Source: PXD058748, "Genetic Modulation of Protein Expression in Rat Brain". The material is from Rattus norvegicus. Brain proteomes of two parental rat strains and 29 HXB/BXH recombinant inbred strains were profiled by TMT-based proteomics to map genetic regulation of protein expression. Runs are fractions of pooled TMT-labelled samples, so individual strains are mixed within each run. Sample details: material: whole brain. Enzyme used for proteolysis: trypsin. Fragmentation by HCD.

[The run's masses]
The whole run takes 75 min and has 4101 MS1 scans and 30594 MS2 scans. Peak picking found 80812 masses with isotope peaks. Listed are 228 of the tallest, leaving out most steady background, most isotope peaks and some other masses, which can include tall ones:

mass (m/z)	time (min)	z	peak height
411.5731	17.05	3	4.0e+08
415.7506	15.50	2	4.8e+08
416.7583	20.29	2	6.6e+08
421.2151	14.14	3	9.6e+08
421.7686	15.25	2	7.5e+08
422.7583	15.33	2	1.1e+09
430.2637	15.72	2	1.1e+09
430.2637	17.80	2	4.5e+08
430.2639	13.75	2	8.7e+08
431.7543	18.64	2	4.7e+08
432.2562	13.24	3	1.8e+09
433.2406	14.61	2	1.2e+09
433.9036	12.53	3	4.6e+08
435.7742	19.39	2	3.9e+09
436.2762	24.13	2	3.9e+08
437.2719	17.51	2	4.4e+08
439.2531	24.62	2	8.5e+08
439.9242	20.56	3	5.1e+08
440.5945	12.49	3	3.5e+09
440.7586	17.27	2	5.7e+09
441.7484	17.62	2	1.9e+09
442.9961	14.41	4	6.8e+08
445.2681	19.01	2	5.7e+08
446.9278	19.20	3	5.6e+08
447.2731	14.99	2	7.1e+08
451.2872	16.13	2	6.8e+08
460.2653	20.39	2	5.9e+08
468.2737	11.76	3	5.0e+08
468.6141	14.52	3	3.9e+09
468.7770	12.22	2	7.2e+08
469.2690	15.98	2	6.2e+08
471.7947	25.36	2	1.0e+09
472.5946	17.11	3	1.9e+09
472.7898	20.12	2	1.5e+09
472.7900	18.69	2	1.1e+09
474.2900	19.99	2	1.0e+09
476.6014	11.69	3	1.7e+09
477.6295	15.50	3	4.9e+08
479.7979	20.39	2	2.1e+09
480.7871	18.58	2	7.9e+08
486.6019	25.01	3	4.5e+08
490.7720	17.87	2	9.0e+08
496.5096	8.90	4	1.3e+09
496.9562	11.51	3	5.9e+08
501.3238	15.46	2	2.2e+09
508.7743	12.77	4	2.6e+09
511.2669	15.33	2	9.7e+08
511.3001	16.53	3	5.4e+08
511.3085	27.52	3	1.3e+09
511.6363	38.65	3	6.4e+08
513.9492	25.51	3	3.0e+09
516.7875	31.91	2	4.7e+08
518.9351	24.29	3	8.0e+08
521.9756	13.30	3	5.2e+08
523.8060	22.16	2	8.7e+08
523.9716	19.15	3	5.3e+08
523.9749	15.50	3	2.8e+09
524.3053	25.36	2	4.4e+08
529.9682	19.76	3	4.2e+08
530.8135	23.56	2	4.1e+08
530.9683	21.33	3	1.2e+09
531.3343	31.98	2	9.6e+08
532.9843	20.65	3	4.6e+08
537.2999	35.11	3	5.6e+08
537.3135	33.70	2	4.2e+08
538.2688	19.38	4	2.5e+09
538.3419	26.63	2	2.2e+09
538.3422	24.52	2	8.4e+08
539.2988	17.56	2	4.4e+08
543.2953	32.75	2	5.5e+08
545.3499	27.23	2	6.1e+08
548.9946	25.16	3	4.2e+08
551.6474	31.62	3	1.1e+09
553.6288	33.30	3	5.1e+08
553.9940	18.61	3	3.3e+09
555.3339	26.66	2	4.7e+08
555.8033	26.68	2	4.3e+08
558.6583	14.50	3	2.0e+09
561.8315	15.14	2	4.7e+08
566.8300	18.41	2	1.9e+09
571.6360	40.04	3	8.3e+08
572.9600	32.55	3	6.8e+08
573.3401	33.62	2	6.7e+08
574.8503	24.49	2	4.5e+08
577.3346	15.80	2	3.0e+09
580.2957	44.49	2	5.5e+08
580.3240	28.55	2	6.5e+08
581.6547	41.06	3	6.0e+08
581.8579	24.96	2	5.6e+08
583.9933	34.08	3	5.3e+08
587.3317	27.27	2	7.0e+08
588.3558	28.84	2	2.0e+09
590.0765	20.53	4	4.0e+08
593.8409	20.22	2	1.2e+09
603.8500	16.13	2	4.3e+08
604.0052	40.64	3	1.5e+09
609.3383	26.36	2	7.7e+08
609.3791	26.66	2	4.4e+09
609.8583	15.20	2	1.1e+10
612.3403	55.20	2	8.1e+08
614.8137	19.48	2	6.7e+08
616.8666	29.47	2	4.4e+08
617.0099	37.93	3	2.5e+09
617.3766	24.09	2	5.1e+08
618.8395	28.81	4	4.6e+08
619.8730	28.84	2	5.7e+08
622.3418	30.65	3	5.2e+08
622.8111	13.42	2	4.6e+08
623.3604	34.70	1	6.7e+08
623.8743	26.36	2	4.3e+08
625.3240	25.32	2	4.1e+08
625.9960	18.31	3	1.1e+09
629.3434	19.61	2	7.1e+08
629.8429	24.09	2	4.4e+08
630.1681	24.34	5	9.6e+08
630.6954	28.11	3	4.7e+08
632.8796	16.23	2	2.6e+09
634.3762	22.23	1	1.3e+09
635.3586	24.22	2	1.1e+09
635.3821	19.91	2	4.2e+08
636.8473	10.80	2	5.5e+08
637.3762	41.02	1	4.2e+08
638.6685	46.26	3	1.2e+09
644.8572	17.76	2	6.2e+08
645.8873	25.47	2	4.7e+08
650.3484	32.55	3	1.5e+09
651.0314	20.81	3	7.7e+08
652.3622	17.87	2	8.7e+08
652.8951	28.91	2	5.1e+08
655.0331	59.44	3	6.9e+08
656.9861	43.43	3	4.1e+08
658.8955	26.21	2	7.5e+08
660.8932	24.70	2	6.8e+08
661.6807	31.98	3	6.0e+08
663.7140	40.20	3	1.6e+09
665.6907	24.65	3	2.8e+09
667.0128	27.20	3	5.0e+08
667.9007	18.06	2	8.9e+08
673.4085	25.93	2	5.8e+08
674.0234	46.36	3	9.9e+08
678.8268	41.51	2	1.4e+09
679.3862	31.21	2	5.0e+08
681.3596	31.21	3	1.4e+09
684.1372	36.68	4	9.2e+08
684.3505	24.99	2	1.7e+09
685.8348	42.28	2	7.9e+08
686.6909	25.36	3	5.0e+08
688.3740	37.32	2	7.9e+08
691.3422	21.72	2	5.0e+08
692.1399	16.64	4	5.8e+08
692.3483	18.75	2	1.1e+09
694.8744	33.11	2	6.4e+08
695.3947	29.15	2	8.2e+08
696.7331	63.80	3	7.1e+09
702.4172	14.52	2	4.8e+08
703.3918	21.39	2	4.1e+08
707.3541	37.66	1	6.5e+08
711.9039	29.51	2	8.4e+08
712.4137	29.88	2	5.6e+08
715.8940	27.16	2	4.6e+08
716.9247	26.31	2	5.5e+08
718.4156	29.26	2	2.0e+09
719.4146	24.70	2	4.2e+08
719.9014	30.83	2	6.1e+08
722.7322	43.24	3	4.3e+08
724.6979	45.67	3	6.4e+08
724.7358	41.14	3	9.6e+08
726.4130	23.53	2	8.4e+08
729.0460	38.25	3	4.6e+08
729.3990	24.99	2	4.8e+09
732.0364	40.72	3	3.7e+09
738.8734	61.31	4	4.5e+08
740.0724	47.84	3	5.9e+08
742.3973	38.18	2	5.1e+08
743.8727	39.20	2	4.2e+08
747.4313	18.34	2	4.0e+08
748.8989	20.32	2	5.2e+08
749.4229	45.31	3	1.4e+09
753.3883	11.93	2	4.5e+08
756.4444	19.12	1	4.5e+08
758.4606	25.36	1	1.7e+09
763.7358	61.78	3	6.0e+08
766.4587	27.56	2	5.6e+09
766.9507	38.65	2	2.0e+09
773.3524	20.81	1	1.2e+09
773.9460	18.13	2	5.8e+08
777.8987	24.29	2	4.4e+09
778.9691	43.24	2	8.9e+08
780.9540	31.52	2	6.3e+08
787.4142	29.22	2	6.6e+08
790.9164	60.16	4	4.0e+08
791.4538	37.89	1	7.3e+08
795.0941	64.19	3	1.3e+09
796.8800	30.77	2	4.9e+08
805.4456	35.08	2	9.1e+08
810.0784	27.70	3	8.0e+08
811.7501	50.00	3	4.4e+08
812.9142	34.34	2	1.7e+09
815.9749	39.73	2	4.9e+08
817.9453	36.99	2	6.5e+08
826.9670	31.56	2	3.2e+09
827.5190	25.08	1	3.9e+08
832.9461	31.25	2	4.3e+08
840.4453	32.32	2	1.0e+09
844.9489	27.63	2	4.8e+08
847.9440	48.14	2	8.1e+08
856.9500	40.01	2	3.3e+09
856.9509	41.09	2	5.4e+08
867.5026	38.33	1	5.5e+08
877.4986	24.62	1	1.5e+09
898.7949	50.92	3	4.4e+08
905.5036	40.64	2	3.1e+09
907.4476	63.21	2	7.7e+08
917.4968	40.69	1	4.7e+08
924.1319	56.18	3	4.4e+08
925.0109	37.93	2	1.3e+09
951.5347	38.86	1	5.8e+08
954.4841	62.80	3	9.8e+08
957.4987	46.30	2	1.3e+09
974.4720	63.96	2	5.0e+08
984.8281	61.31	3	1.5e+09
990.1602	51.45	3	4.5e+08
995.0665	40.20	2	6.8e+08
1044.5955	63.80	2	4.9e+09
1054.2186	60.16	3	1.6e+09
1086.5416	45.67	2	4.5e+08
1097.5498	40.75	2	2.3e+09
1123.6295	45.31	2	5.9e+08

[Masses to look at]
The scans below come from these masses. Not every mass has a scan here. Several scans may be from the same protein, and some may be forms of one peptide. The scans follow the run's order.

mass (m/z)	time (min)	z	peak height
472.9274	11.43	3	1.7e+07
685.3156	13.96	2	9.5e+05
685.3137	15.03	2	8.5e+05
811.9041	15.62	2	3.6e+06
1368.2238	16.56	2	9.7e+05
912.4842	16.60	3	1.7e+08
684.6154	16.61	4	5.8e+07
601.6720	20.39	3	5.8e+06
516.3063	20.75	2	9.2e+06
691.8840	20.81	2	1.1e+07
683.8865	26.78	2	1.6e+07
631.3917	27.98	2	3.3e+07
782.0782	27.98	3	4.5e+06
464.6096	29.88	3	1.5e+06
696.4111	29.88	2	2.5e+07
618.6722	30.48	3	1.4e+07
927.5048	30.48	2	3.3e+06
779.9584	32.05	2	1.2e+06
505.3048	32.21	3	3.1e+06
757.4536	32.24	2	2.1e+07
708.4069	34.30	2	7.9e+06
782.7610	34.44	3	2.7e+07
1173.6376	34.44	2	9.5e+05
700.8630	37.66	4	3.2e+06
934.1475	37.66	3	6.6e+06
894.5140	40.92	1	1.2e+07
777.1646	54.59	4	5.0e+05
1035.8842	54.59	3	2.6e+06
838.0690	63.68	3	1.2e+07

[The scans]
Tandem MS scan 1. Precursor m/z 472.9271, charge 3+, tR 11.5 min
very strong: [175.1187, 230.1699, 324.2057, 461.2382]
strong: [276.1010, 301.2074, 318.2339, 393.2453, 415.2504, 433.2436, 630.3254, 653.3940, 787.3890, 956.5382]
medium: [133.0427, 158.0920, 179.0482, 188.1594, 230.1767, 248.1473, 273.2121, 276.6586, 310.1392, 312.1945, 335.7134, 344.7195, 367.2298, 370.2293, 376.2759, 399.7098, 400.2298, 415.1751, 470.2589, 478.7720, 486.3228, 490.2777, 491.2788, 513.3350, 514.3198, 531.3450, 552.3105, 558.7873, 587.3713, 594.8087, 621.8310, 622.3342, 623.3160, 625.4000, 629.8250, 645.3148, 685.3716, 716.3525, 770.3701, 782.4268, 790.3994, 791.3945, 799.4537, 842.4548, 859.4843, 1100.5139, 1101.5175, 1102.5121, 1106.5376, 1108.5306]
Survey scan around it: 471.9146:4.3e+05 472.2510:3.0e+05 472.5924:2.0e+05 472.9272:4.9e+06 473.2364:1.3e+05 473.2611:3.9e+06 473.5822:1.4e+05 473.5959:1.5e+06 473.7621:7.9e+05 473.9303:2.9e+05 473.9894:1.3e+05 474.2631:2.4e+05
Fragment assignments:
  175.1187 y1 +R
  324.2057 y3(2+) +K[TMT6plex]D
  859.4843 y5 +PD
  956.5382 y6 +P
  478.7720 y6(2+)
  558.7873 y7(2+) +C[Carbamidomethyl]
  301.2074 b1 +[TMT6plex]-A
  461.2382 b2 +C[Carbamidomethyl]
  770.3701 b5 +PPD
  621.8310 b7(2+) +K[TMT6plex]D
  158.0920 y1-17
  842.4548 y5-17
  470.2589 y6-17(2+)
  273.2121 a1
  433.2436 a2
  310.1392 int. PPD
  685.3716 int. PDK[TMT6plex]D
  782.4268 int. PPDK[TMT6plex]D
  133.0427 imm(C(cam))
  230.1699 tag ion
  622.3342 b7(2+) isotope
Peptide: [TMT6plex]-AC[Carbamidomethyl]PPDK[TMT6plex]DR
Reliability: almost certain

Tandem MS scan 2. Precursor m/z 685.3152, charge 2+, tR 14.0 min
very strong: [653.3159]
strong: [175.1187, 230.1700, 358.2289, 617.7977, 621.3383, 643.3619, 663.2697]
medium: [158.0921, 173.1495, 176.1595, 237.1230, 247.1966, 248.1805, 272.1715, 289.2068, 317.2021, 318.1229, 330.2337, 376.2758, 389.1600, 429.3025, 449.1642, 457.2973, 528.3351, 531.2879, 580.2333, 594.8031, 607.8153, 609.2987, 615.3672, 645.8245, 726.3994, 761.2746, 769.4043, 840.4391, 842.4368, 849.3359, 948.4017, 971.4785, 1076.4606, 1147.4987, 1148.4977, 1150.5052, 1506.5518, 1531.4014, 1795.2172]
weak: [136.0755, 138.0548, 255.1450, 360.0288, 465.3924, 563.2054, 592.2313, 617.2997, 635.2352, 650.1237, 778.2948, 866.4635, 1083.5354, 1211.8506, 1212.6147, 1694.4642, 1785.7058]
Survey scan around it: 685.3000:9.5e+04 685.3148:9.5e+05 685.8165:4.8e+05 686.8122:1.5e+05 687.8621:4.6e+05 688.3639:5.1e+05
Fragment assignments:
  175.1187 y1 +R
  580.2333 y4 +NMC[Carbamidomethyl]
  358.2289 b1 +[TMT6plex]-Q
  457.2973 b2 +V
  528.3351 b3 +A
  643.3619 b4 +D
  158.0921 y1-17
  318.1229 y2-17
  449.1642 y3-17
  563.2054 y4-17
  663.2697 y5-64
  778.2948 y6-64
  849.3359 y7-64
  948.4017 y8-64
  726.3994 b5-64
  840.4391 b6-64
  971.4785 b7-64
  330.2337 a1
  429.3025 a2
  615.3672 a4
  653.3159 precursor-64(2+)
  230.1700 tag ion
Peptide: [TMT6plex]-QVADM[Oxidation]NMC[Carbamidomethyl]R
Reliability: almost certain

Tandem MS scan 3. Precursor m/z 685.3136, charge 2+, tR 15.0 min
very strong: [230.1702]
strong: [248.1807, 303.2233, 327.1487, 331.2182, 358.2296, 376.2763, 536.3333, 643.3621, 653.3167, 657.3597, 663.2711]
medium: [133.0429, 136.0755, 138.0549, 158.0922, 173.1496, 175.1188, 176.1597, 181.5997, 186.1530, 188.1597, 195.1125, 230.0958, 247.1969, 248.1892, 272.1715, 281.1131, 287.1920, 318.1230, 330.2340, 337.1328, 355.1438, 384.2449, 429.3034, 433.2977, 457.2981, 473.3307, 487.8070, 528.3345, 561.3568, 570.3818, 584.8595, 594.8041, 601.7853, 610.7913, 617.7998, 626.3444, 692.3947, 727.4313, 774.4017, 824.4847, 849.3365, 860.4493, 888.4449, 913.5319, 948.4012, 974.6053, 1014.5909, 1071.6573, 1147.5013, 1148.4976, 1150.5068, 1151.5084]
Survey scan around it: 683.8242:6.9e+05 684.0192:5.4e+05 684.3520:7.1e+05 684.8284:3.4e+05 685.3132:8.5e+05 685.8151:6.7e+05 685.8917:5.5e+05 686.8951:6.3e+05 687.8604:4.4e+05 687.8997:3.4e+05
The same precursor as scan 2. A modification may sit on another residue here, which would move the fragments between the two sites. Shared peaks include scan 2's b1, b2, b3, b4 and y1.
Fragment assignments:
  175.1188 y1 +R
  358.2296 b1 +[TMT6plex]-Q
  457.2981 b2 +V
  528.3345 b3 +A
  643.3621 b4 +D
  774.4017 b5 +M
  888.4449 b6 +N
  158.0922 y1-17
  318.1230 y2-17
  663.2711 y5-64
  849.3365 y7-64
  948.4012 y8-64
  330.2340 a1
  429.3034 a2
  860.4493 a6
  653.3167 precursor-64(2+)
  133.0429 imm(C(cam))
  230.1702 tag ion
Peptide: [TMT6plex]-QVADMNM[Oxidation]C[Carbamidomethyl]R
Reliability: almost certain

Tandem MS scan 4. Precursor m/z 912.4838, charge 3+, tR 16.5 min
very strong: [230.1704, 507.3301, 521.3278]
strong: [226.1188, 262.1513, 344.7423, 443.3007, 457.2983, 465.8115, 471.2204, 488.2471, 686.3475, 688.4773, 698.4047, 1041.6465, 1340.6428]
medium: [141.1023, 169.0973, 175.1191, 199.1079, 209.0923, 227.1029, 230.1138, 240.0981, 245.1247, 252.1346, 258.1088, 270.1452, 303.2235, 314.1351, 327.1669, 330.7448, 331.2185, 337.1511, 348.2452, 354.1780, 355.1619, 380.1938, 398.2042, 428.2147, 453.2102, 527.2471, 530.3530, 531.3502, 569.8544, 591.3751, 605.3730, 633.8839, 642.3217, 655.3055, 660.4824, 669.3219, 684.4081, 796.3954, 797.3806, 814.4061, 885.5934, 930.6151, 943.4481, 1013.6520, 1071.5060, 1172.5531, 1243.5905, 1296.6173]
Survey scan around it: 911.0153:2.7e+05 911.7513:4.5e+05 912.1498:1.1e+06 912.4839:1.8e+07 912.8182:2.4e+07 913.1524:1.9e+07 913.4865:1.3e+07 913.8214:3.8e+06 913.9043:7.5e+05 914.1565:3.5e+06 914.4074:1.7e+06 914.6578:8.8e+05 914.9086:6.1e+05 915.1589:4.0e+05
Fragment assignments:
  175.1191 y1 +R
  262.1513 y2 +S
  488.2471 y4 +PE
  686.3475 y6 +PT
  814.4061 y7 +Q
  943.4481 y8 +E
  1071.5060 y9 +Q
  1172.5531 y10 +T
  1243.5905 y11 +A
  1340.6428 y12 +P
  331.2185 b1 +[TMT6plex]-T
  688.4773 b2 +K[TMT6plex]
  344.7423 b2(2+)
  457.2983 b4(2+) +PQ
  1041.6465 b5 +Q
  521.3278 b5(2+)
  569.8544 b6(2+) +P
  605.3730 b7(2+) +A
  633.8839 b8(2+) +G
  698.4047 b9(2+) +E
  245.1247 y2-17
  471.2204 y4-17
  669.3219 y6-17
  796.3954 y7-18
  797.3806 y7-17
  527.2471 y9-18(2+)
  303.2235 a1
  660.4824 a2
  1013.6520 a5
  141.1023 int. PA-28
  169.0973 int. PA
  199.1079 int. PT
  209.0923 int. EP-18
  226.1188 int. PQ
  227.1029 int. EP
  230.1138 int. TQ
  240.0981 int. QE-18
  252.1346 int. PAT-18
  258.1088 int. QE
  270.1452 int. PAT
  314.1351 int. PES
  327.1669 int. QPT
  337.1511 int. EQP-18
  354.1780 int. PQQ
  355.1619 int. EQP
  398.2042 int. PATQ
  655.3055 int. PATQEQ
  230.1704 tag ion
Peptide: [TMT6plex]-TK[TMT6plex]PQQPAGEPATQEQPTPESR
Reliability: almost certain

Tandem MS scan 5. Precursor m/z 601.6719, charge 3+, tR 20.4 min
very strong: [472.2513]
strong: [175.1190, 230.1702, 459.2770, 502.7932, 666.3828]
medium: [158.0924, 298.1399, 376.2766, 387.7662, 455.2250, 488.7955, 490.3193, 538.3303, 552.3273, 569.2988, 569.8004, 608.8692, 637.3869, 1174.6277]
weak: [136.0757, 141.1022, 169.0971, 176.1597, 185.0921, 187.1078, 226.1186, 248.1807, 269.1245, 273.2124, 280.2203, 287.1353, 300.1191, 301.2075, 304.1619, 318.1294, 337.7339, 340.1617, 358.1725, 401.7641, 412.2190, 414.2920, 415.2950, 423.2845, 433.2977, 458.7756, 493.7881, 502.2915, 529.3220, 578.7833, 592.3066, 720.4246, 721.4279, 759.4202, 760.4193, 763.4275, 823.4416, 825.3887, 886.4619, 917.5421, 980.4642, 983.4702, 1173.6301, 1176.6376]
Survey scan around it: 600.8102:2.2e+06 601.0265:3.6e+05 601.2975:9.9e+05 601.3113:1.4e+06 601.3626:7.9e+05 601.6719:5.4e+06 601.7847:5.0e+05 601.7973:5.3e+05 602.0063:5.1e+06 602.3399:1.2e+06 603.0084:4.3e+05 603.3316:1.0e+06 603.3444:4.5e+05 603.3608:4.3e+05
Fragment assignments:
  175.1190 y1 +R
  304.1619 y2 +E
  472.2513 y4 +PA
  886.4619 y8
  337.7339 b2(2+) +[TMT6plex]-K[TMT6plex]S
  401.7641 b3(2+) +Q
  917.5421 b4 +D
  459.2770 b4(2+)
  502.7932 b5(2+) +S
  552.3273 b6(2+) +V
  608.8692 b7(2+) +L
  666.3828 b8(2+) +D
  158.0924 y1-17
  287.1353 y2-17
  358.1725 y3-17
  455.2250 y4-17
  493.7881 b5-18(2+)
  141.1022 int. PA-28
  169.0971 int. PA
  187.1078 int. SV
  298.1399 int. PAE
  230.1702 tag ion
Peptide: [TMT6plex]-K[TMT6plex]SQDSVLDPAER
Reliability: almost certain

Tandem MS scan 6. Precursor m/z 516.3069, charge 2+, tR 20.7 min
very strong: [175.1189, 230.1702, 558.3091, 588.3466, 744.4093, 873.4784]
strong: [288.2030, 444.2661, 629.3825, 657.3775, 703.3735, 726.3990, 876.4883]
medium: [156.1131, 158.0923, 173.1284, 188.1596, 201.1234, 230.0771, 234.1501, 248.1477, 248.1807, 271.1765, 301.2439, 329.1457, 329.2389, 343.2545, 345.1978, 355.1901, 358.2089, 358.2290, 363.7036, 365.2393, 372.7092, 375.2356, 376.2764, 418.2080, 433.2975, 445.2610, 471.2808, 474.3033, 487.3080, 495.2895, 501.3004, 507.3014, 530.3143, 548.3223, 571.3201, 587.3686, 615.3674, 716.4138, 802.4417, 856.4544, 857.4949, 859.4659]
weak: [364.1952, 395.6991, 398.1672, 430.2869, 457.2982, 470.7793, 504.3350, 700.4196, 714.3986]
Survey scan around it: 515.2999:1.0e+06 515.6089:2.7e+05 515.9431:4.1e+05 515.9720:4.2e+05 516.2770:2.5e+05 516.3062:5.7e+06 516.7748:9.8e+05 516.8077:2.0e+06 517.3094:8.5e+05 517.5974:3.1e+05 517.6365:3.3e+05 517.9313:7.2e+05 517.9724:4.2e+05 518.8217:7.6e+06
Fragment assignments:
  175.1189 y1 +R
  288.2030 y2 +I
  375.2356 y3 +S
  474.3033 y4 +V
  588.3466 y5 +N
  703.3735 y6 +D
  329.2389 b1 +[TMT6plex]-V
  444.2661 b2 +D
  558.3091 b3 +N
  657.3775 b4 +V
  744.4093 b5 +S
  857.4949 b6 +I
  158.0923 y1-17
  271.1765 y2-17
  358.2089 y3-17
  571.3201 y5-17
  726.3990 b5-18
  301.2439 a1
  530.3143 a3
  629.3825 a4
  716.4138 a5
  507.3014 precursor-18(2+)
  173.1284 int. SI-28
  201.1234 int. SI
  230.0771 int. DN
  329.1457 int. DNV
  230.1702 tag ion
Peptide: [TMT6plex]-VDNVSIR
Reliability: highly likely

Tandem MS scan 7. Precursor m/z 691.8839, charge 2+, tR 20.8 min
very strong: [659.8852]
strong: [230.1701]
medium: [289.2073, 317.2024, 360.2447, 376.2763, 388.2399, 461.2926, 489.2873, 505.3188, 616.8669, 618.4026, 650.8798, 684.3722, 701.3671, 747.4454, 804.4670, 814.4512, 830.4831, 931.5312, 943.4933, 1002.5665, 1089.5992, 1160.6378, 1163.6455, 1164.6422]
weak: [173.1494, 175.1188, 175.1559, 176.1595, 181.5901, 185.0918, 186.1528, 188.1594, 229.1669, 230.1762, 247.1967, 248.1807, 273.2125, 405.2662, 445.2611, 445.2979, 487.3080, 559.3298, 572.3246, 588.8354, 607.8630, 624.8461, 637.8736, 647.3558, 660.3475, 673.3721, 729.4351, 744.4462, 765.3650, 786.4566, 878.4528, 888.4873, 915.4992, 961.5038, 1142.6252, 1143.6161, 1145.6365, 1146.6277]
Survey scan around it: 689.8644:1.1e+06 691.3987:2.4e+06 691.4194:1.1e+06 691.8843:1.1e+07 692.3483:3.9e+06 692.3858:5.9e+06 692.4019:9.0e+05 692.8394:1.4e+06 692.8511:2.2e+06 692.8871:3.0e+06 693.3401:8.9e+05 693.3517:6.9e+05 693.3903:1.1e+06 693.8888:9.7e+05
Fragment assignments:
  376.2763 y1 +K[TMT6plex]
  505.3188 y2 +E
  618.4026 y3 +L
  747.4454 y4 +E
  317.2024 b1 +[TMT6plex]-S
  388.2399 b2 +A
  489.2873 b3 +T
  765.3650 b5 +M[Oxidation]E
  878.4528 b6 +L
  487.3080 y2-18
  729.4351 y4-18
  830.4831 y5-64
  931.5312 y6-64
  1002.5665 y7-64
  572.3246 b4-64
  701.3671 b5-64
  814.4512 b6-64
  943.4933 b7-64
  289.2073 a1
  360.2447 a2
  461.2926 a3
  659.8852 precursor-64(2+)
  230.1701 tag ion
Peptide: [TMT6plex]-SATM[Oxidation]ELEK[TMT6plex]
Reliability: almost certain

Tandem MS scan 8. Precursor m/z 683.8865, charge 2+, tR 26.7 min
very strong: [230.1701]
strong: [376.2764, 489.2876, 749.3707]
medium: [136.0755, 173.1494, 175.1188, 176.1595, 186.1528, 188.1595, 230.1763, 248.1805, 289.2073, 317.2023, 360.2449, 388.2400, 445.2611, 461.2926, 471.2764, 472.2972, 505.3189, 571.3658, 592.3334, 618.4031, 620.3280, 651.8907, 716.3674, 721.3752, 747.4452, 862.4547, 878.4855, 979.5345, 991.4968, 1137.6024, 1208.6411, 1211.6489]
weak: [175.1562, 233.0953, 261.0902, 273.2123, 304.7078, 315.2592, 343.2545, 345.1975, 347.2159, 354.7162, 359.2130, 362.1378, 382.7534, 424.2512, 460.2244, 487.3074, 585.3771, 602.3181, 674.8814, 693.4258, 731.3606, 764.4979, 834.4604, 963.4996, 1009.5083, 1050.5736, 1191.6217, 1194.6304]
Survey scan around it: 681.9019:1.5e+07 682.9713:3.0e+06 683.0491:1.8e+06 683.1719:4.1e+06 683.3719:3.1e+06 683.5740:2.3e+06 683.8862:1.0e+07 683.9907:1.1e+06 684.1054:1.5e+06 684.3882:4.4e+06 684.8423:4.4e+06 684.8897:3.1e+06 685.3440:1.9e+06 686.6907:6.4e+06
Against scan 7, the neutral mass is about 15.99 Da lighter. Recurring here: that scan's b1, b2, b3, y1, y2, y3 and y4. Shifted by that mass: that scan's b5 to 749.3707, b6 to 862.4547.
Fragment assignments:
  376.2764 y1 +K[TMT6plex]
  505.3189 y2 +E
  618.4031 y3 +L
  747.4452 y4 +E
  878.4855 y5 +M
  979.5345 y6 +T
  1050.5736 y7 +A
  317.2023 b1 +[TMT6plex]-S
  388.2400 b2 +A
  489.2876 b3 +T
  620.3280 b4 +M
  749.3707 b5 +E
  862.4547 b6 +L
  991.4968 b7 +E
  487.3074 y2-18
  471.2764 b3-18
  602.3181 b4-18
  731.3606 b5-18
  289.2073 a1
  360.2449 a2
  461.2926 a3
  592.3334 a4
  721.3752 a5
  834.4604 a6
  963.4996 a7
  674.8814 precursor-18(2+)
  233.0953 int. TM
  261.0902 int. ME
  362.1378 int. TME
  230.1701 tag ion
Peptide: [TMT6plex]-SATMELEK[TMT6plex]
Reliability: almost certain

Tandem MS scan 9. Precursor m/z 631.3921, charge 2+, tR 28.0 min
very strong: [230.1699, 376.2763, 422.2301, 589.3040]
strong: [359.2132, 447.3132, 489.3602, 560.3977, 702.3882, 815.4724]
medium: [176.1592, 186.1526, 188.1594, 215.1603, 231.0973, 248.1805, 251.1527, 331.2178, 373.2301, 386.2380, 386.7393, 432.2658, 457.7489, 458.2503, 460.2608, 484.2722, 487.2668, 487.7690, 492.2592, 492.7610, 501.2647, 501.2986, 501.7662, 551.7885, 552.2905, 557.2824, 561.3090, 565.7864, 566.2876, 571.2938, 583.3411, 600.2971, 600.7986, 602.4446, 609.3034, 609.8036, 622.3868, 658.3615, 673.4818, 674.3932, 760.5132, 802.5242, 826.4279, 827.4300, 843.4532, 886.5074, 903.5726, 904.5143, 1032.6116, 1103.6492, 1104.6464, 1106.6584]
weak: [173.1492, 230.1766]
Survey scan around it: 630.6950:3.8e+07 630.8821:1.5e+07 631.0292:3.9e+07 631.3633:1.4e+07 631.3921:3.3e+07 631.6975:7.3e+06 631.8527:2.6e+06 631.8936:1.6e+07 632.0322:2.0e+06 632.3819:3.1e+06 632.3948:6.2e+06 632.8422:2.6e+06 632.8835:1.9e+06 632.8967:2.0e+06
Fragment assignments:
  376.2763 y1 +K[TMT6plex]
  447.3132 y2 +A
  560.3977 y3 +L
  673.4818 y4 +I
  802.5242 y5 +E
  903.5726 y6 +T
  359.2132 b1 +[TMT6plex]-E
  460.2608 b2 +T
  589.3040 b3 +E
  702.3882 b4 +I
  815.4724 b5 +L
  886.5074 b6 +A
  571.2938 b3-18
  331.2178 a1
  432.2658 a2
  561.3090 a3
  674.3932 a4
  622.3868 precursor-18(2+)
  230.1699 tag ion
Peptide: [TMT6plex]-ETEILAK[TMT6plex]
Reliability: almost certain

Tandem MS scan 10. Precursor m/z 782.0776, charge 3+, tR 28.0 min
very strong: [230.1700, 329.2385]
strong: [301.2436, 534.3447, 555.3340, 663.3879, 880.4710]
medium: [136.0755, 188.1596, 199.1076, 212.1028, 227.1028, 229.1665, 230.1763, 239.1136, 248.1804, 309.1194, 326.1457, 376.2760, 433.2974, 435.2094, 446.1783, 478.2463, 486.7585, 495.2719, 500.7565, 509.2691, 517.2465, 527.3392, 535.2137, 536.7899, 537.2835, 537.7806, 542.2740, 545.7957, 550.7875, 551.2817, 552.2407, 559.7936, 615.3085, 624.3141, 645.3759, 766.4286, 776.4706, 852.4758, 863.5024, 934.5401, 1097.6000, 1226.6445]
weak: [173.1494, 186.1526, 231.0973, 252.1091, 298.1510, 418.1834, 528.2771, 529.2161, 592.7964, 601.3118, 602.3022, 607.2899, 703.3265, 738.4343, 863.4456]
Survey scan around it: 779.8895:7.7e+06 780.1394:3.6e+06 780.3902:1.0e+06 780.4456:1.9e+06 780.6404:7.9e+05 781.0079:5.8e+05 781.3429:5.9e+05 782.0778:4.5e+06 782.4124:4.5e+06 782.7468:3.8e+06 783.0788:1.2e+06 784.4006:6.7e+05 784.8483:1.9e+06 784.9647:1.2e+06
Fragment assignments:
  376.2760 y1 +K[TMT6plex]
  433.2974 y2 +G
  534.3447 y3 +T
  663.3879 y4 +E
  776.4706 y5 +I
  863.5024 y6 +S
  934.5401 y7 +A
  1097.6000 y8 +Y
  1226.6445 y9 +E
  329.2385 b1 +[TMT6plex]-V
  555.3340 b3 +PE
  766.4286 b5 +PN
  880.4710 b6 +N
  509.2691 b7(2+) +H
  559.7936 b8(2+) +T
  624.3141 b9(2+) +E
  645.3759 y4-18
  863.4456 b6-17
  500.7565 b7-17(2+)
  550.7875 b8-18(2+)
  551.2817 b8-17(2+)
  615.3085 b9-18(2+)
  301.2436 a1
  527.3392 a3
  738.4343 a5
  852.4758 a6
  199.1076 int. PE-28
  212.1028 int. PN
  227.1028 int. PE
  231.0973 int. TE
  239.1136 int. HT
  252.1091 int. NH
  326.1457 int. PNN
  552.2407 int. PEPNN
  136.0755 imm(Y)
  230.1700 tag ion
Peptide: [TMT6plex]-VPEPNNHTEYASIETGK[TMT6plex]
Reliability: almost certain

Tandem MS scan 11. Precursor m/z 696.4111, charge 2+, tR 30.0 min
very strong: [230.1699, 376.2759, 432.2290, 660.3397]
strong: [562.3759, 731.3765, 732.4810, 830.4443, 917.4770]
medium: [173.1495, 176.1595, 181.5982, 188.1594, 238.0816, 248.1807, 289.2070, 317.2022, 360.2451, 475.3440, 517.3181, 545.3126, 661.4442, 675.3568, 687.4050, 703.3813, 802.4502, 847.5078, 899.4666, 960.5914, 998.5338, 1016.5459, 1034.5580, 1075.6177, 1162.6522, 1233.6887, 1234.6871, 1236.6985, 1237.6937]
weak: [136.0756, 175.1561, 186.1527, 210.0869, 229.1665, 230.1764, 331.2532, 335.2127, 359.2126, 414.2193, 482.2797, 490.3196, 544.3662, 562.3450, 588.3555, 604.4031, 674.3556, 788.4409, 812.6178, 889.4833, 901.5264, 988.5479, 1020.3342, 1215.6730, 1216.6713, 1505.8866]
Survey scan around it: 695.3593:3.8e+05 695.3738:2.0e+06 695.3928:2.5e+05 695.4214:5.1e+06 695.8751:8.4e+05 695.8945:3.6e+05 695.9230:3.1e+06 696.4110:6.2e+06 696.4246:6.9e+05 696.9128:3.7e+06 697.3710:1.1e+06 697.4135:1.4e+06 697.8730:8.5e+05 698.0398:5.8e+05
Fragment assignments:
  376.2759 y1 +K[TMT6plex]
  475.3440 y2 +V
  562.3759 y3 +S
  661.4442 y4 +V
  732.4810 y5 +A
  847.5078 y6 +D
  960.5914 y7 +L
  1075.6177 y8 +D
  317.2022 b1 +[TMT6plex]-S
  432.2290 b2 +D
  545.3126 b3 +L
  660.3397 b4 +D
  731.3765 b5 +A
  830.4443 b6 +V
  917.4770 b7 +S
  1016.5459 b8 +V
  544.3662 y3-18
  414.2193 b2-18
  899.4666 b7-18
  998.5338 b8-18
  289.2070 a1
  517.3181 a3
  703.3813 a5
  802.4502 a6
  889.4833 a7
  988.5479 a8
  687.4050 precursor-18(2+)
  230.1699 tag ion
Peptide: [TMT6plex]-SDLDAVSVK[TMT6plex]
Reliability: almost certain

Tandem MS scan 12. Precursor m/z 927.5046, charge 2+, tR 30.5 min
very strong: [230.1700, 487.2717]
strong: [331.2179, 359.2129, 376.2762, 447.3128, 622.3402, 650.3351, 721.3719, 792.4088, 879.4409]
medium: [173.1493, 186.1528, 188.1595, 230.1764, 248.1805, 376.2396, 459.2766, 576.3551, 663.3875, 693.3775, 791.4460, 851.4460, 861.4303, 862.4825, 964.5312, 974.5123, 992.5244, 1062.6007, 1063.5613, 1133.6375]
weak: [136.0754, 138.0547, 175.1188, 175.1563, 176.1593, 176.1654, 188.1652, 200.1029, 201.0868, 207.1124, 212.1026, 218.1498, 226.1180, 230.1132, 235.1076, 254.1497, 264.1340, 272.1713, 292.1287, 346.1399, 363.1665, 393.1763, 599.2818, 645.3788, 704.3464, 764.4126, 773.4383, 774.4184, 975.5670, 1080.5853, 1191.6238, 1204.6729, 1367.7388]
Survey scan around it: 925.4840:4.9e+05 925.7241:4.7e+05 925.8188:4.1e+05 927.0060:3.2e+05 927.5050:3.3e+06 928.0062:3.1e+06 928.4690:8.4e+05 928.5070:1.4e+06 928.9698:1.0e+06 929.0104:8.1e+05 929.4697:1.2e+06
Fragment assignments:
  376.2762 y1 +K[TMT6plex]
  447.3128 y2 +A
  576.3551 y3 +E
  663.3875 y4 +S
  791.4460 y5 +Q
  862.4825 y6 +A
  975.5670 y7 +L
  1062.6007 y8 +S
  1133.6375 y9 +A
  1204.6729 y10 +A
  1367.7388 y11 +Y
  359.2129 b1 +[TMT6plex]-E
  487.2717 b2 +Q
  650.3351 b3 +Y
  721.3719 b4 +A
  792.4088 b5 +A
  879.4409 b6 +S
  992.5244 b7 +L
  1063.5613 b8 +A
  1191.6238 b9 +Q
  645.3788 y4-18
  773.4383 y5-18
  774.4184 y5-17
  704.3464 b4-17
  861.4303 b6-18
  974.5123 b7-18
  331.2179 a1
  459.2766 a2
  622.3402 a3
  693.3775 a4
  764.4126 a5
  851.4460 a6
  964.5312 a7
  200.1029 int. AQ
  201.0868 int. EA
  207.1124 int. YA-28
  212.1026 int. AAS-18
  230.1132 int. AAS
  235.1076 int. YA
  264.1340 int. QY-28
  292.1287 int. QY
  363.1665 int. QYA
  393.1763 int. YAAS
  136.0754 imm(Y)
  230.1700 tag ion
Peptide: [TMT6plex]-EQYAASLAQSEAK[TMT6plex]
Reliability: almost certain

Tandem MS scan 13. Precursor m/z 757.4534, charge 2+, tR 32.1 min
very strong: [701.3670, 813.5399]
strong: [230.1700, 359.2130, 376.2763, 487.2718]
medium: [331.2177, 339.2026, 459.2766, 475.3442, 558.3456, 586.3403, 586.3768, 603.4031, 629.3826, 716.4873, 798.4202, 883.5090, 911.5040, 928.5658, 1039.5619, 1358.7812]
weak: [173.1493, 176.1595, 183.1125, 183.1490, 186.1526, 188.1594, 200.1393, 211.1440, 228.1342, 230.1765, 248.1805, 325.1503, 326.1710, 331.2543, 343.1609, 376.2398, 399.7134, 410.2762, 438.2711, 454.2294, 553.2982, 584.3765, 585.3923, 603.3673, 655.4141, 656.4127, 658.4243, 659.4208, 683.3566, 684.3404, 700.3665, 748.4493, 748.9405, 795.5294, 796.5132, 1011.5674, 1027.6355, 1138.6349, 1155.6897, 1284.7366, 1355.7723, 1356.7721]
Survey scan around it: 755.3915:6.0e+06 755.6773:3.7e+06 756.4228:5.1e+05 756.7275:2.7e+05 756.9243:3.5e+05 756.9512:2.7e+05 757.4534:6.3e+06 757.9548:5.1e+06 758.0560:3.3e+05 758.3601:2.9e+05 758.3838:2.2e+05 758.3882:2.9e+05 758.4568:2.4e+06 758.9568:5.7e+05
Fragment assignments:
  376.2763 y1 +K[TMT6plex]
  475.3442 y2 +V
  603.4031 y3 +Q
  716.4873 y4 +L
  813.5399 y5 +P
  928.5658 y6 +D
  1027.6355 y7 +V
  1155.6897 y8 +Q
  359.2130 b1 +[TMT6plex]-E
  487.2718 b2 +Q
  586.3403 b3 +V
  701.3670 b4 +D
  798.4202 b5 +P
  911.5040 b6 +L
  1039.5619 b7 +Q
  1138.6349 b8 +V
  585.3923 y3-18
  586.3768 y3-17
  796.5132 y5-17
  683.3566 b4-18
  684.3404 b4-17
  331.2177 a1
  459.2766 a2
  558.3456 a3
  883.5090 a6
  1011.5674 a7
  748.4493 precursor-18(2+)
  748.9405 precursor-17(2+)
  183.1490 int. PL-28
  200.1393 int. QV-28
  211.1440 int. PL
  228.1342 int. QV
  326.1710 int. DPL
  339.2026 int. PLQ
  343.1609 int. QVD
  438.2711 int. PLQV
  454.2294 int. DPLQ
  230.1700 tag ion
Peptide: [TMT6plex]-EQVDPLQVK[TMT6plex]
Reliability: almost certain

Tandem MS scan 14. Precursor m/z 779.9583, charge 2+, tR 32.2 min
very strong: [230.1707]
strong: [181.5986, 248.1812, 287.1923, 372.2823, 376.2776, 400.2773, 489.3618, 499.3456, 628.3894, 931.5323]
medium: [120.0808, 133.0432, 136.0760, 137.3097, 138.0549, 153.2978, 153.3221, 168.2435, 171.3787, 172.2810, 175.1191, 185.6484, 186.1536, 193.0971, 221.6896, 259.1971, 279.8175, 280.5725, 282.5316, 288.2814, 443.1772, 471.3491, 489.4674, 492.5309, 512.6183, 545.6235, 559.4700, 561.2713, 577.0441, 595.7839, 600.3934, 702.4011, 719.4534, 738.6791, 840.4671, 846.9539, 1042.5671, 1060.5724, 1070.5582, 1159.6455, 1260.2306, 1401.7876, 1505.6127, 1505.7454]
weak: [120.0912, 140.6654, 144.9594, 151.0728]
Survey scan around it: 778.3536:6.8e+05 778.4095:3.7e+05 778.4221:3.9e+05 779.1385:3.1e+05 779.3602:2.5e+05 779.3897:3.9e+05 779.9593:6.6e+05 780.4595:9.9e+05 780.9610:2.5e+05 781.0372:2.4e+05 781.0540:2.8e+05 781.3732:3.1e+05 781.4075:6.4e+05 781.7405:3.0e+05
Fragment assignments:
  376.2776 y1 +K[TMT6plex]
  489.3618 y2 +I
  719.4534 y4 +TE
  931.5323 y6 +PD
  1060.5724 y7 +E
  1159.6455 y8 +V
  287.1923 b1 +[TMT6plex]-G
  400.2773 b2 +I
  499.3456 b3 +V
  628.3894 b4 +E
  840.4671 b6 +PD
  1070.5582 b8 +TE
  600.3934 y3-18
  1042.5671 y7-18
  259.1971 a1
  372.2823 a2
  471.3491 a3
  443.1772 int. EPDT
  230.1707 tag ion
Peptide: [TMT6plex]-GIVEPDTEIK[TMT6plex]
Reliability: almost certain

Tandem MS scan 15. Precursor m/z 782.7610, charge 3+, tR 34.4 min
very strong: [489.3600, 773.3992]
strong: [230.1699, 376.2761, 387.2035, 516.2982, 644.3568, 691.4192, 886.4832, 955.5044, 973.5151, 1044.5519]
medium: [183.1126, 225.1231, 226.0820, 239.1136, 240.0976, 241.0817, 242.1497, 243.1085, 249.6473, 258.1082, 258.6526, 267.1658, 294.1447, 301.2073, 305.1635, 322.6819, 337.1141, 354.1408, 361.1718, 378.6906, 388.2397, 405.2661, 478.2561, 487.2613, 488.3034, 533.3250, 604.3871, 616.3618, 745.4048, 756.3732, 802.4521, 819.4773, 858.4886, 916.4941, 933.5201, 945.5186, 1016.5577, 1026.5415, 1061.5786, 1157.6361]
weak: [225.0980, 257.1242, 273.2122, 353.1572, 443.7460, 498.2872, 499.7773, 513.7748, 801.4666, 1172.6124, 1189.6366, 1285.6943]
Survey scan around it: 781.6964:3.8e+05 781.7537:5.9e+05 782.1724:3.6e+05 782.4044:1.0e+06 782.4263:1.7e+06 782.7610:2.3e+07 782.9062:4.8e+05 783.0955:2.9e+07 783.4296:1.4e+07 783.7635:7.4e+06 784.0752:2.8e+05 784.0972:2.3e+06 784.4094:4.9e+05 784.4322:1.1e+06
Fragment assignments:
  376.2761 y1 +K[TMT6plex]
  489.3600 y2 +L
  604.3871 y3 +D
  691.4192 y4 +S
  819.4773 y5 +Q
  933.5201 y6 +N
  1061.5786 y7 +Q
  1189.6366 y8 +Q
  301.2073 b1 +[TMT6plex]-A
  388.2397 b2 +S
  516.2982 b3 +Q
  644.3568 b4 +Q
  773.3992 b5 +E
  886.4832 b6 +L
  973.5151 b7 +S
  1044.5519 b8 +A
  1157.6361 b9 +L
  1285.6943 b10 +Q
  801.4666 y5-18
  802.4521 y5-17
  916.4941 y6-17
  1172.6124 y8-17
  498.2872 b3-18
  756.3732 b5-17
  955.5044 b7-18
  1026.5415 b8-18
  273.2122 a1
  488.3034 a3
  616.3618 a4
  745.4048 a5
  858.4886 a6
  945.5186 a7
  1016.5577 a8
  240.0976 int. QE-18
  242.1497 int. LQ
  243.1085 int. QN
  257.1242 int. QQ
  258.1082 int. QE
  230.1699 tag ion
Peptide: [TMT6plex]-ASQQELSALQQNQSDLK[TMT6plex]
Reliability: almost certain

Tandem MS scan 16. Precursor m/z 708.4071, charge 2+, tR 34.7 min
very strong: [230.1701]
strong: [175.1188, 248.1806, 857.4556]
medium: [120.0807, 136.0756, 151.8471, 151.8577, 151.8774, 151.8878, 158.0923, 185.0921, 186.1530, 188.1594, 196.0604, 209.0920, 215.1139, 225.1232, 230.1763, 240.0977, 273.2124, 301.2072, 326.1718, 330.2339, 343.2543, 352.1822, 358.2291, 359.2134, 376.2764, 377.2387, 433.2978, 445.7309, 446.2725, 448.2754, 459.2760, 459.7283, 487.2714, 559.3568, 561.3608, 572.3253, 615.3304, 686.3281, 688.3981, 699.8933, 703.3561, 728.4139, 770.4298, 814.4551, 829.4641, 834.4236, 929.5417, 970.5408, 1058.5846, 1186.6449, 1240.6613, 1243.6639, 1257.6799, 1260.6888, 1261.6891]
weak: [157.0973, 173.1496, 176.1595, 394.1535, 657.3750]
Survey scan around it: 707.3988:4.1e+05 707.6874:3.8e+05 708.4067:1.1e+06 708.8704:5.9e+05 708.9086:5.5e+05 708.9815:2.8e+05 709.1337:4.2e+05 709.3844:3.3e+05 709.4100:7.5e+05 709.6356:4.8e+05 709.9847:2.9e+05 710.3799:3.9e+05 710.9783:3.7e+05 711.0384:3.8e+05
Fragment assignments:
  175.1188 y1 +R
  446.2725 y4 +TLG
  559.3568 y5 +L
  688.3981 y6 +E
  929.5417 y8 +QL
  1058.5846 y9 +E
  358.2291 b1 +[TMT6plex]-Q
  487.2714 b2 +E
  615.3304 b3 +Q
  728.4139 b4 +L
  857.4556 b5 +E
  970.5408 b6 +L
  158.0923 y1-17
  215.1139 y2-17
  330.2339 a1
  459.2760 a2
  829.4641 a5
  699.8933 precursor-17(2+)
  230.1701 tag ion
Peptide: [TMT6plex]-QEQLELTLGR
Reliability: almost certain

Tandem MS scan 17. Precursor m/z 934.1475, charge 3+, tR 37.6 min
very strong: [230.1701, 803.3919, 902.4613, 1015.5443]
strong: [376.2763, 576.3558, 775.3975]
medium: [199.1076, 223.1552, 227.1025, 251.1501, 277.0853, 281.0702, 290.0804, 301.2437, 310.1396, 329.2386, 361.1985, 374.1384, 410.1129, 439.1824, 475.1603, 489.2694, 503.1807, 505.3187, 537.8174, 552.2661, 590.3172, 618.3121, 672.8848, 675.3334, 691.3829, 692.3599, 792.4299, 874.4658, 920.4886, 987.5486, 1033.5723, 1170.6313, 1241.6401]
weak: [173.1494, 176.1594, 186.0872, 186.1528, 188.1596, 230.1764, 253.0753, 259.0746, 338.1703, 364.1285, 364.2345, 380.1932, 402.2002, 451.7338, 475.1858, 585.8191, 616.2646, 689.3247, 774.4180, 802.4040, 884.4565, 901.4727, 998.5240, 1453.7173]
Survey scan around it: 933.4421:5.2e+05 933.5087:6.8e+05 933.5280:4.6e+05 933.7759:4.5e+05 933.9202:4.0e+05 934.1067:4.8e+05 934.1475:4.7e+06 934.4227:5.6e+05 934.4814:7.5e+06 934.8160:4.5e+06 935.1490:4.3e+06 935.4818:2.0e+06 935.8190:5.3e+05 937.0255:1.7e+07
Fragment assignments:
  376.2763 y1 +K[TMT6plex]
  505.3187 y2 +E
  576.3558 y3 +A
  691.3829 y4 +D
  792.4299 y5 +T
  920.4886 y6 +Q
  1033.5723 y7 +L
  1170.6313 y8 +H
  585.8191 y8(2+)
  329.2386 b1 +[TMT6plex]-V
  489.2694 b2 +C[Carbamidomethyl]
  618.3121 b3 +E
  675.3334 b4 +G
  803.3919 b5 +Q
  902.4613 b6 +V
  1015.5443 b7 +L
  1241.6401 b9 +PE
  774.4180 y5-18
  775.3975 y5-17
  884.4565 b6-18
  998.5240 b7-17
  1453.7173 b11-64
  301.2437 a1
  590.3172 a3
  874.4658 a6
  987.5486 a7
  186.0872 int. GQ
  199.1076 int. PE-28
  223.1552 int. IH-28
  227.1025 int. PE
  251.1501 int. IH
  259.0746 int. EM[Oxidation]-18
  277.0853 int. EM[Oxidation]
  290.0804 int. C[Carbamidomethyl]E
  364.2345 int. IHL
  374.1384 int. PEM[Oxidation]
  380.1932 int. EIH
  475.1603 int. C[Carbamidomethyl]EGQ
  503.1807 int. PEM[Oxidation]E
  616.2646 int. PEM[Oxidation]EI
  230.1701 tag ion
Peptide: [TMT6plex]-VC[Carbamidomethyl]EGQVLPEM[Oxidation]EIHLQTDAEK[TMT6plex]
Reliability: almost certain

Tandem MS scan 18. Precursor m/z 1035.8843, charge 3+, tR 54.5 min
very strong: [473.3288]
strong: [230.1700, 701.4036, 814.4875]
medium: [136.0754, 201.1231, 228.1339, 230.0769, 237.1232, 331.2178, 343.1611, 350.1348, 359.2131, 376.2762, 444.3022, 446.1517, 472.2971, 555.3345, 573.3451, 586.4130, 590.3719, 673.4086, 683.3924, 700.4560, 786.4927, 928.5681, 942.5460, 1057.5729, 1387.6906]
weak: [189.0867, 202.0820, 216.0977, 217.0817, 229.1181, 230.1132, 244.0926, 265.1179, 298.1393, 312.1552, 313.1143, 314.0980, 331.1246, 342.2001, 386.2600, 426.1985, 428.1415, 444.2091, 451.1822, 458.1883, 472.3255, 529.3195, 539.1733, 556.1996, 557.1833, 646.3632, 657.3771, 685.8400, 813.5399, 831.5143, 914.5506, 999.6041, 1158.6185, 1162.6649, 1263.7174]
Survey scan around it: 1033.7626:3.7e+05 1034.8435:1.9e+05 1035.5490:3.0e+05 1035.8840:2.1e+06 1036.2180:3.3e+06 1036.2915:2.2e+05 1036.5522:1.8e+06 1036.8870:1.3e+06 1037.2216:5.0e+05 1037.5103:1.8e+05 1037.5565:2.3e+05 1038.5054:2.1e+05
Fragment assignments:
  376.2762 y1 +K[TMT6plex]
  473.3288 y2 +P
  586.4130 y3 +L
  700.4560 y4 +N
  813.5399 y5 +L
  928.5681 y6 +D
  999.6041 y7 +A
  1162.6649 y8 +Y
  1263.7174 y9 +T
  359.2131 b1 +[TMT6plex]-E
  472.2971 b2 +I
  573.3451 b3 +T
  701.4036 b4 +Q
  814.4875 b5 +I
  942.5460 b6 +Q
  1057.5729 b7 +D
  1158.6185 b8 +T
  1387.6906 b10 +ND
  555.3345 b3-18
  683.3924 b4-18
  331.2178 a1
  444.3022 a2
  673.4086 a4
  786.4927 a5
  914.5506 a6
  189.0867 int. DT-28
  201.1231 int. DI-28
  202.0820 int. ND-28
  216.0977 int. TN
  217.0817 int. DT
  228.1339 int. IN
  229.1181 int. DI
  230.0769 int. ND
  230.1132 int. TQ
  237.1232 int. TY-28
  244.0926 int. QD
  265.1179 int. TY
  313.1143 int. DTN-18
  331.1246 int. DTN
  343.1611 int. NDI
  350.1348 int. YAD
  444.2091 int. TNDI
  446.1517 int. DTND
  451.1822 int. TYAD
  458.1883 int. DIND
  136.0754 imm(Y)
  230.1700 tag ion
Peptide: [TMT6plex]-EITQIQDTNDINDITYADLNLPK[TMT6plex]
Reliability: almost certain

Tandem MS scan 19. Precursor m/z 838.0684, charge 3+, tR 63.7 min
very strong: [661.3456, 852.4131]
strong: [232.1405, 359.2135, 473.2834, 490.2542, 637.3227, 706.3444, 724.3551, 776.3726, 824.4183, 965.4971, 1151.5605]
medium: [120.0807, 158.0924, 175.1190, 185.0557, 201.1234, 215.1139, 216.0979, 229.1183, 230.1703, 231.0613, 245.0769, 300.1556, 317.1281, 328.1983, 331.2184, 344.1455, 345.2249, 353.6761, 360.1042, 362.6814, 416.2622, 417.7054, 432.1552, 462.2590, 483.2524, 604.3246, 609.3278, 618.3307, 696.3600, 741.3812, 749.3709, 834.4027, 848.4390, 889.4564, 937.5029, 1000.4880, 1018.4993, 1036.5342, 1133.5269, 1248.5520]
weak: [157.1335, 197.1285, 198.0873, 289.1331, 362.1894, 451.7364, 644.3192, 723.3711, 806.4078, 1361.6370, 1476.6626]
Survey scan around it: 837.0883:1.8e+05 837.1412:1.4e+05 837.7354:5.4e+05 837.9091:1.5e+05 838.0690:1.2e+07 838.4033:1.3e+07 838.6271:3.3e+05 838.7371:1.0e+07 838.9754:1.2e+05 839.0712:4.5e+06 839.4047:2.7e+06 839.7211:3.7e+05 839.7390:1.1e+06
Fragment assignments:
  175.1190 y1 +R
  232.1405 y2 +G
  345.2249 y3 +I
  416.2622 y4 +A
  473.2834 y5 +G
  604.3246 y6 +M
  661.3456 y7 +G
  776.3726 y8 +D
  889.4564 y9 +L
  1018.4993 y10 +E
  1133.5269 y11 +D
  1248.5520 y12 +D
  1361.6370 y13 +L
  1476.6626 y14 +D
  359.2135 b1 +[TMT6plex]-E
  490.2542 b2 +M
  637.3227 b3 +F
  724.3551 b4 +S
  852.4131 b5 +Q
  965.4971 b6 +L
  1036.5342 b7 +A
  1151.5605 b8 +D
  158.0924 y1-17
  215.1139 y2-17
  328.1983 y3-17
  644.3192 y7-17
  1000.4880 y10-18
  706.3444 b4-18
  834.4027 b5-18
  331.2184 a1
  462.2590 a2
  609.3278 a3
  696.3600 a4
  824.4183 a5
  937.5029 a6
  198.0873 int. SQ-18
  201.1234 int. DL-28
  216.0979 int. SQ
  229.1183 int. DL
  231.0613 int. DD
  245.0769 int. DE
  300.1556 int. LAD
  317.1281 int. GMGA
  344.1455 int. DLD
  360.1042 int. DDE
  120.0807 imm(F)
  230.1703 tag ion
Peptide: [TMT6plex]-EMFSQLADLDDELDGMGAIGR
Reliability: almost certain

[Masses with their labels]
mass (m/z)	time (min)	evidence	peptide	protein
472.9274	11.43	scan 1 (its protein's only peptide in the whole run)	[TMT6plex]-AC[Carbamidomethyl]PPDK[TMT6plex]DR	Tk2 (rests on one peptide)
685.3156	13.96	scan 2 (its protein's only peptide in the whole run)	[TMT6plex]-QVADM[Oxidation]NMC[Carbamidomethyl]R	Klhl3 (or a close relative) (rests on one peptide)
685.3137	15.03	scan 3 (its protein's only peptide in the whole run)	[TMT6plex]-QVADMNM[Oxidation]C[Carbamidomethyl]R	Klhl3 (or a close relative) (rests on one peptide)
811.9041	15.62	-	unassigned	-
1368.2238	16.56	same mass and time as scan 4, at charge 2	[TMT6plex]-TK[TMT6plex]PQQPAGEPATQEQPTPESR	Rph3a
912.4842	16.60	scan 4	[TMT6plex]-TK[TMT6plex]PQQPAGEPATQEQPTPESR	Rph3a
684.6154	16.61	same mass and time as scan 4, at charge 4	[TMT6plex]-TK[TMT6plex]PQQPAGEPATQEQPTPESR	Rph3a
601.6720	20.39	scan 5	[TMT6plex]-K[TMT6plex]SQDSVLDPAER	Macf1
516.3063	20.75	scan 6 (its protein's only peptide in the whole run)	[TMT6plex]-VDNVSIR	Ngly1 (rests on one peptide)
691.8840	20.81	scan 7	[TMT6plex]-SATM[Oxidation]ELEK[TMT6plex]	Macf1
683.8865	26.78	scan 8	[TMT6plex]-SATMELEK[TMT6plex]	Macf1
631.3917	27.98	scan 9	[TMT6plex]-ETEILAK[TMT6plex]	Macf1
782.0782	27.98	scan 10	[TMT6plex]-VPEPNNHTEYASIETGK[TMT6plex]	Sirpa
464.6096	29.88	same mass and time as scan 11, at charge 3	[TMT6plex]-SDLDAVSVK[TMT6plex]	Macf1
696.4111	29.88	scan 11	[TMT6plex]-SDLDAVSVK[TMT6plex]	Macf1
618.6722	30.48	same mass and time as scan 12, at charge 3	[TMT6plex]-EQYAASLAQSEAK[TMT6plex]	Macf1
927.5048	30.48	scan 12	[TMT6plex]-EQYAASLAQSEAK[TMT6plex]	Macf1
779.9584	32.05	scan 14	[TMT6plex]-GIVEPDTEIK[TMT6plex]	Sirpa
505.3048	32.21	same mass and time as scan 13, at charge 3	[TMT6plex]-EQVDPLQVK[TMT6plex]	Macf1
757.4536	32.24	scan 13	[TMT6plex]-EQVDPLQVK[TMT6plex]	Macf1
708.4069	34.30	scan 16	[TMT6plex]-QEQLELTLGR	Macf1
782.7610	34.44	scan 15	[TMT6plex]-ASQQELSALQQNQSDLK[TMT6plex]	Macf1
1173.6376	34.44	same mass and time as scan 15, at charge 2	[TMT6plex]-ASQQELSALQQNQSDLK[TMT6plex]	Macf1
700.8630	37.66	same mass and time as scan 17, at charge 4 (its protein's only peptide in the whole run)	[TMT6plex]-VC[Carbamidomethyl]EGQVLPEM[Oxidation]EIHLQTDAEK[TMT6plex]	Trap1 (rests on one peptide)
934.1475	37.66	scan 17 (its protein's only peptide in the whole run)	[TMT6plex]-VC[Carbamidomethyl]EGQVLPEM[Oxidation]EIHLQTDAEK[TMT6plex]	Trap1 (rests on one peptide)
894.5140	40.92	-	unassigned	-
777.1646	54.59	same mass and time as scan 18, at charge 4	[TMT6plex]-EITQIQDTNDINDITYADLNLPK[TMT6plex]	Sirpa
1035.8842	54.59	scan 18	[TMT6plex]-EITQIQDTNDINDITYADLNLPK[TMT6plex]	Sirpa
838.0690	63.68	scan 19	[TMT6plex]-EMFSQLADLDDELDGMGAIGR	Macf1

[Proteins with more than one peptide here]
- Scans 5, 7, 8, 9, 11, 12, 13, 15, 16 and 19: 9 peptides of Microtubule-actin cross-linking factor 1 (Macf1, D3ZHV2). These scans cover residues 56-67, 361-367, 1106-1114, 1577-1593, 1794-1806, 3068-3088, 3158-3167, 3215-3223 and 3978-3985 of its 5430 residues.
- Scans 10, 14 and 18: 3 peptides of Tyrosine-protein phosphatase non-receptor type substrate 1 (Sirpa, P97710). These scans cover residues 128-137, 421-443 and 451-467 of its 509 residues.